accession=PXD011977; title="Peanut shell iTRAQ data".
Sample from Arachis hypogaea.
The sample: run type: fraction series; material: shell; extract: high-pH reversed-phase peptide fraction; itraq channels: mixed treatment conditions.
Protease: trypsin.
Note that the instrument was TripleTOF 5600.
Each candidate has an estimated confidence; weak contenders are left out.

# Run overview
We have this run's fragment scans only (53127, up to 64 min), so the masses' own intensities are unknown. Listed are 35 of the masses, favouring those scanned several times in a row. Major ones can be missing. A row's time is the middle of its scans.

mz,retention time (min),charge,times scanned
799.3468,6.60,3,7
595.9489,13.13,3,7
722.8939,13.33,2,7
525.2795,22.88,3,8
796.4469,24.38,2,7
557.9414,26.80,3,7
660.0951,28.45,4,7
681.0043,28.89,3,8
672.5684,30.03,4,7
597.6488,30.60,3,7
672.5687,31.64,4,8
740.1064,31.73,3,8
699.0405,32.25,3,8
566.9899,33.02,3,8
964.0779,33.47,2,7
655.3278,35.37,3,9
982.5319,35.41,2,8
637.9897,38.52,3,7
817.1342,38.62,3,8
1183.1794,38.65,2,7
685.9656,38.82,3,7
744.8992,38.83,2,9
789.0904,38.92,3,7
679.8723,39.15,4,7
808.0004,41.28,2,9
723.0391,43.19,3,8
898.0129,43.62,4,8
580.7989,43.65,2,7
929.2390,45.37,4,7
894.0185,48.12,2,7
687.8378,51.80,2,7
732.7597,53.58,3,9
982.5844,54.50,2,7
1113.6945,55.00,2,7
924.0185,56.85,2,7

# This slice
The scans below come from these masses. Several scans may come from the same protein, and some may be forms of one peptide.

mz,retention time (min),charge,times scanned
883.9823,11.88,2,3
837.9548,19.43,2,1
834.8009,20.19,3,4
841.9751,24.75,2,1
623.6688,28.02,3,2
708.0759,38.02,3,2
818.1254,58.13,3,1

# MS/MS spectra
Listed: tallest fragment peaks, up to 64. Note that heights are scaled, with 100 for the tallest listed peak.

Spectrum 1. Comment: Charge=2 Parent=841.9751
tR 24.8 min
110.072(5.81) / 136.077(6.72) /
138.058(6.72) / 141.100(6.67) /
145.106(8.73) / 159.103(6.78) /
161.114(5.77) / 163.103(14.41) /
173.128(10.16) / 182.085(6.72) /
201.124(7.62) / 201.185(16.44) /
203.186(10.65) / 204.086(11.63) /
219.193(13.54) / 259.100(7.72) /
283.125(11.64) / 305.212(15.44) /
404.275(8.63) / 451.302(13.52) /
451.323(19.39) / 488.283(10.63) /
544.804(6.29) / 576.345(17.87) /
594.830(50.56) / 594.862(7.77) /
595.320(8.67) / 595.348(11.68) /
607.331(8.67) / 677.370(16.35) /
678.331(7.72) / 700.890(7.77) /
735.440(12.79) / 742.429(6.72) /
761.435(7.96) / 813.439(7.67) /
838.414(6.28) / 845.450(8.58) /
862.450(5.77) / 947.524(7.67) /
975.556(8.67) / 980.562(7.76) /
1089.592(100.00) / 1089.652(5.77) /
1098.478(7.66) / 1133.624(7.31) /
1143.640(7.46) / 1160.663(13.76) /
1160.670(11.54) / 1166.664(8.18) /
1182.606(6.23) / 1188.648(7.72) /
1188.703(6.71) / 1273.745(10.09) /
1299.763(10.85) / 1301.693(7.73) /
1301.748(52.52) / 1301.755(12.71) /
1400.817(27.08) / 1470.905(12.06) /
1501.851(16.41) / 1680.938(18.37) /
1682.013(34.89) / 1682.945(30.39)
Best match: [iTRAQ8plex]-RDGQTLNVLVTY
Probability correct: 0.99
Source protein: Legume lectin domain-containing protein (Ahy_A09g041438, A0A445BCR7)
Identified fragments: 136.08 is imm. Y, 283.13 is y2+, 305.21 is intact tag, 488.28 is b6++, 576.35 is b2+, 594.83 is b8++, 742.43 is b11-H2O++, 761.44 is b4+, 845.45 is b5-NH3+, 975.56 is b6+, 1089.59 is b7+, 1160.67 is a8+, 1188.65 is b8+, 1273.75 is a9+, 1301.75 is b9+, 1400.82 is b10+, 1501.85 is b11+, 1682.95 is precursor+

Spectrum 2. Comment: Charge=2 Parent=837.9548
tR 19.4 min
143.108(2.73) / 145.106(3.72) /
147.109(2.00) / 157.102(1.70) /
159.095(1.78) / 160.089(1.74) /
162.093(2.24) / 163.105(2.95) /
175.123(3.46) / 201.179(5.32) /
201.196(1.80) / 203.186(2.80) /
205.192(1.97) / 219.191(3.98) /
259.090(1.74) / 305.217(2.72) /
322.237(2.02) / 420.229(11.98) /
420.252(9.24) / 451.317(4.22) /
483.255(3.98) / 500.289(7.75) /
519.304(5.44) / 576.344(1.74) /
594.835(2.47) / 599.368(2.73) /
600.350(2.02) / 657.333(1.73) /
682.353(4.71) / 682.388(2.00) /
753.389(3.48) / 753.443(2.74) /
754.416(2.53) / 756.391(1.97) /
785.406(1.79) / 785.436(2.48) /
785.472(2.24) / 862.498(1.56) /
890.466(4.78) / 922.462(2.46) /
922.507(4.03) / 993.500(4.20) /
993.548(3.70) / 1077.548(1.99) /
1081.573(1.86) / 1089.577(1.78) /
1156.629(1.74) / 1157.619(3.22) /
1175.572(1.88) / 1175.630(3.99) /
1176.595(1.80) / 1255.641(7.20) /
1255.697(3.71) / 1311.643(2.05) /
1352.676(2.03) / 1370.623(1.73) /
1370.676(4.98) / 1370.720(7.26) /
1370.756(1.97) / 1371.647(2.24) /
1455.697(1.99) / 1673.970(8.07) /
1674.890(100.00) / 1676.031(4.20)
Best match: [iTRAQ8plex]-DVYAHWVPVER
Probability correct: 0.90
Source protein: UDP-glucose 6-dehydrogenase (Ahy_A05g024206, A0A445D5C7)
Identified fragments: 159.10 is imm. W, 175.12 is y1+, 305.22 is intact tag, 483.26 is y4-NH3+, 500.29 is y4+, 519.30 is b2+, 682.39 is b3+, 785.44 is y6+, 890.47 is b5+, 922.51 is y7+, 993.55 is y8+, 1157.62 is b7-H2O+, 1175.63 is b7+, 1255.64 is y10+

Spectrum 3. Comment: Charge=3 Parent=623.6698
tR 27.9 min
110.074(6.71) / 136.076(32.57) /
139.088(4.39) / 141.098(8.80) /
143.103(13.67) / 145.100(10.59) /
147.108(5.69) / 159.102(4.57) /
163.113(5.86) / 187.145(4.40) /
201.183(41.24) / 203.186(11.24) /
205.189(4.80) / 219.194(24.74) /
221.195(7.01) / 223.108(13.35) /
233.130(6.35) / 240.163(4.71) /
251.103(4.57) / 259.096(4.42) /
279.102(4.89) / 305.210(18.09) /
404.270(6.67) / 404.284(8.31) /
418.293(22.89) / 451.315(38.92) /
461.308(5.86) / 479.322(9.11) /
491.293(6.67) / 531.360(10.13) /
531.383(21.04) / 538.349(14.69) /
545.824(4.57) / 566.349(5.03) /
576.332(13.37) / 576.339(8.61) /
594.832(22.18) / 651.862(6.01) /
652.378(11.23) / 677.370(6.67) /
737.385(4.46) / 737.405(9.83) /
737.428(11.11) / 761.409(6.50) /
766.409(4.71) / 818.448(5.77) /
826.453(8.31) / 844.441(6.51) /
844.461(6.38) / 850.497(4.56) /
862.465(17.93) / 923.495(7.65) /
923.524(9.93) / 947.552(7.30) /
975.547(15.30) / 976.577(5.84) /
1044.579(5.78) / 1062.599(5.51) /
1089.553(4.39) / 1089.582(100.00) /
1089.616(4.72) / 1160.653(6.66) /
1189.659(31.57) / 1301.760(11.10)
Compared with scan 1, the neutral mass is about 186.05 Da heavier. Shared peaks include that scan's b2+, b6+, b7+, b8++ and b9+.
Best match: [iTRAQ8plex]-RDGQTLNVLVTYDA
Probability correct: 0.99
Source protein: Legume lectin domain-containing protein (Ahy_A09g041438, A0A445BCR7)
Identified fragments: 136.08 is imm. Y, 305.21 is intact tag, 461.31 is b1+, 576.34 is b2+, 594.83 is b8++, 761.41 is b4+, 844.46 is b5-H2O+, 862.47 is b5+, 947.55 is a6+, 975.55 is b6+, 1089.58 is b7+, 1301.76 is b9+

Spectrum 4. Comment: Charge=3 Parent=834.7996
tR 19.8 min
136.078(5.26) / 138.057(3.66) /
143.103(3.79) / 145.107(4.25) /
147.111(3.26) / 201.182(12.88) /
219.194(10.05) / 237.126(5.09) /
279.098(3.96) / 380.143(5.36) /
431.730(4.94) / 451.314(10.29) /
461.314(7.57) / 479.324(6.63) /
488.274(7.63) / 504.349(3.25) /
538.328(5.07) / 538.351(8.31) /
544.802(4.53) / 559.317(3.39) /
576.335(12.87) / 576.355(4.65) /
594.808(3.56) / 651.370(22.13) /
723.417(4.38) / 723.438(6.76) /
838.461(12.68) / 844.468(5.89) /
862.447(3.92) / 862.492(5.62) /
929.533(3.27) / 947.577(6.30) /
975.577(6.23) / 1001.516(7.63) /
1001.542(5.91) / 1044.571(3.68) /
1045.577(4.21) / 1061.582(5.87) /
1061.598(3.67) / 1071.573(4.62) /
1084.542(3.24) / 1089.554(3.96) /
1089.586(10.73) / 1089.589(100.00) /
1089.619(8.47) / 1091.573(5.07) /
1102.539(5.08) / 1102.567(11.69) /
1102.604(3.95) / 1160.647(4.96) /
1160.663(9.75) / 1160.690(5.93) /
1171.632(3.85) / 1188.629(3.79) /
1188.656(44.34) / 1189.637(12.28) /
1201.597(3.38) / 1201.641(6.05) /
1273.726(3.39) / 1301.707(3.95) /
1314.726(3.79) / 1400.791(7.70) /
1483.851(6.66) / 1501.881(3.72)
Compared with scan 3, this peptide measures about 633.39 Da heavier. Recurring here: that scan's b1+, b2+ and b7+.
Best match: [iTRAQ8plex]-RDGQTLNVLVTYDANSK[iTRAQ8plex]
Probability correct: 0.99
Source protein: Legume lectin domain-containing protein (Ahy_A09g041438, A0A445BCR7)
Identified fragments: 136.08 is imm. Y, 279.10 is int YD, 380.14 is int TYD, 431.73 is b5++, 451.31 is y1+, 461.31 is b1+, 488.27 is b6++, 538.35 is y2+, 559.32 is b2-NH3+, 576.34 is b2+, 651.37 is b9++, 723.44 is y4+, 838.46 is y5+, 844.47 is b5-H2O+, 862.49 is y13-H2O++, 1001.52 is y6+, 1061.60 is a7+, 1071.57 is b7-H2O+, 1084.54 is y7-H2O+, 1089.59 is b7+, 1102.57 is y7+, 1160.66 is a8+, 1171.63 is b8-NH3+, 1188.66 is b8+, 1201.64 is y8+, 1314.73 is y9+, 1400.79 is b10+, 1483.85 is b11-H2O+, 1501.88 is b11+

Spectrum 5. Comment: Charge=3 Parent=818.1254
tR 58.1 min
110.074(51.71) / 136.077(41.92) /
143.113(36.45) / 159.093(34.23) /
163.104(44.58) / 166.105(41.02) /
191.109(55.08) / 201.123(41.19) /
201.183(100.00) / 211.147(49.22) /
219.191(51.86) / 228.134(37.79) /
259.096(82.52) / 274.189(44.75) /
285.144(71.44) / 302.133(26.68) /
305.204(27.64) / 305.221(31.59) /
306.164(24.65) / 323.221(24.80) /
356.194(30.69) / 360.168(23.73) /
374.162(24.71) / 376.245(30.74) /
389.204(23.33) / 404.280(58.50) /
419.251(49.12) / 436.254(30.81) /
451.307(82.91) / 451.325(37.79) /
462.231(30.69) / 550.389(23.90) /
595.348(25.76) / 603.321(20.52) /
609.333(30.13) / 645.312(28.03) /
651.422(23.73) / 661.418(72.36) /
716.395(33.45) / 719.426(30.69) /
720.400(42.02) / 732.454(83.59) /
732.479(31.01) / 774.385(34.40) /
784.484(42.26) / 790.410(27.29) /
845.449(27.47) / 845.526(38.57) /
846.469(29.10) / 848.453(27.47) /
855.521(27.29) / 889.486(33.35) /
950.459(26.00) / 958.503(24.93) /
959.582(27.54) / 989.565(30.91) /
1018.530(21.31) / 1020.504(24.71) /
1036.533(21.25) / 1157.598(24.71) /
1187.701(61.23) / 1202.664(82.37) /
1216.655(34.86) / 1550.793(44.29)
Best match: [iTRAQ8plex]-VSLTETTVDPFLELVDDVR
Probability correct: 0.90
Source protein: Bromo domain-containing protein (Ahy_A03g016659, A0A445E3X5)
Identified fragments: 274.19 is y2+, 404.28 is b1+, 603.32 is y5+, 716.40 is y6+, 845.45 is y7+, 958.50 is y8+, 1202.66 is y10+

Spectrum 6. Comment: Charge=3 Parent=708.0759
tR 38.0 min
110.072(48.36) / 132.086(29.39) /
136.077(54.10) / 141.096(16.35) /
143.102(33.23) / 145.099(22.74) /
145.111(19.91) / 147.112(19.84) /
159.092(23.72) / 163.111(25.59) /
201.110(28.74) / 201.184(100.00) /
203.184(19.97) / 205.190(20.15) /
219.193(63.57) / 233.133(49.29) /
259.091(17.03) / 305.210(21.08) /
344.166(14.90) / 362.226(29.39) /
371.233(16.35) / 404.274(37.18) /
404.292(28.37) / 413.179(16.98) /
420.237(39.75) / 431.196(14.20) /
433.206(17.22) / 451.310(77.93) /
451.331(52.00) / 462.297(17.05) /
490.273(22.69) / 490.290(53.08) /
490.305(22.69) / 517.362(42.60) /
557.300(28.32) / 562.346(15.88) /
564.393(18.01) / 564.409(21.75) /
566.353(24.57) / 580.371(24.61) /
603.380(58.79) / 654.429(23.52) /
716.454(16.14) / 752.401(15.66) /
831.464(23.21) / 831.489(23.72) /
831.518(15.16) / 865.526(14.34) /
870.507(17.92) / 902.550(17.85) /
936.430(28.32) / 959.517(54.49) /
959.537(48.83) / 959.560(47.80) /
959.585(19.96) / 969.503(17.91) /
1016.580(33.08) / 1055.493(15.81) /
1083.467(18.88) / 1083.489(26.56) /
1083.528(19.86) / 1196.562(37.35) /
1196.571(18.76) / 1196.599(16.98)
Best match: [iTRAQ8plex]-VLHSFQLQLWDK[iTRAQ8plex]
Probability correct: 0.99
Source protein: a variant or close relative of Legume lectin domain-containing protein (Ahy_A09g041438, A0A445BCR7)
Identified fragments: 110.07 is imm. H, 159.09 is imm. W, 305.21 is intact tag, 362.23 is b4-H2O++, 371.23 is b4++, 404.27 is b1+, 451.31 is y1+, 490.27 is y9+++, 517.36 is b2+, 566.35 is y2+, 654.43 is b3+, 870.51 is b5-H2O+, 1016.58 is b6+

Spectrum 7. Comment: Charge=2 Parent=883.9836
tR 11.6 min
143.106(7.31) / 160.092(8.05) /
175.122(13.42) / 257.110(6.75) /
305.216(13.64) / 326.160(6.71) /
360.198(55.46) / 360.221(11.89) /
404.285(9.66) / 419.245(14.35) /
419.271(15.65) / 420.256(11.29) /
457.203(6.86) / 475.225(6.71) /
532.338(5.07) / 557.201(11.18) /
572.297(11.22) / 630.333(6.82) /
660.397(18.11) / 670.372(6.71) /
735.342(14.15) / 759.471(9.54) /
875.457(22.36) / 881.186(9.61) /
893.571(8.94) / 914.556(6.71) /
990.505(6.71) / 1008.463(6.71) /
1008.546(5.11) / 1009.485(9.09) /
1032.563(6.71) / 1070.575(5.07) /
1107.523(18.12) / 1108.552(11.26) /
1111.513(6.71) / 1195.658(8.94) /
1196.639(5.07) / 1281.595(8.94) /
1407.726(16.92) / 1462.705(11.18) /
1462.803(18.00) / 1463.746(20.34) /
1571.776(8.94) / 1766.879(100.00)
Best match: [iTRAQ8plex]-NLQVTATYPDGQR
Probability correct: 0.99
Source protein: Legume lectin domain-containing protein (Ahy_A09g041438, A0A445BCR7)
Identified fragments: 175.12 is y1+, 360.20 is y3+, 475.23 is y4+, 532.34 is b2+, 660.40 is b3+, 735.34 is y6+, 759.47 is b4+, 875.46 is precursor-NH3++, 1008.46 is y9+, 1195.66 is b8+, 1407.73 is b10+

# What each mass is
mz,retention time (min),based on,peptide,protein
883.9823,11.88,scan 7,[iTRAQ8plex]-NLQVTATYPDGQR,Legume lectin domain-containing protein (A0A445BCR7)
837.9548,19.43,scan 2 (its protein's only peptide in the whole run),[iTRAQ8plex]-DVYAHWVPVER,UDP-glucose 6-dehydrogenase (A0A445D5C7) (rests on one peptide)
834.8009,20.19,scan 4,[iTRAQ8plex]-RDGQTLNVLVTYDANSK[iTRAQ8plex],Legume lectin domain-containing protein (A0A445BCR7)
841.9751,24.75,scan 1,[iTRAQ8plex]-RDGQTLNVLVTY,Legume lectin domain-containing protein (A0A445BCR7)
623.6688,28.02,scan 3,[iTRAQ8plex]-RDGQTLNVLVTYDA,Legume lectin domain-containing protein (A0A445BCR7)
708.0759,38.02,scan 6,[iTRAQ8plex]-VLHSFQLQLWDK[iTRAQ8plex],a variant or close relative of Legume lectin domain-containing protein (A0A445BCR7)
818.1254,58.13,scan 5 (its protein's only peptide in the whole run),[iTRAQ8plex]-VSLTETTVDPFLELVDDVR,Bromo domain-containing protein (A0A445E3X5) (rests on one peptide)

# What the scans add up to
- Scans 1, 3, 4, 6 and 7: 5 peptides of Legume lectin domain-containing protein (Ahy_A09g041438, A0A445BCR7) or of its close relatives.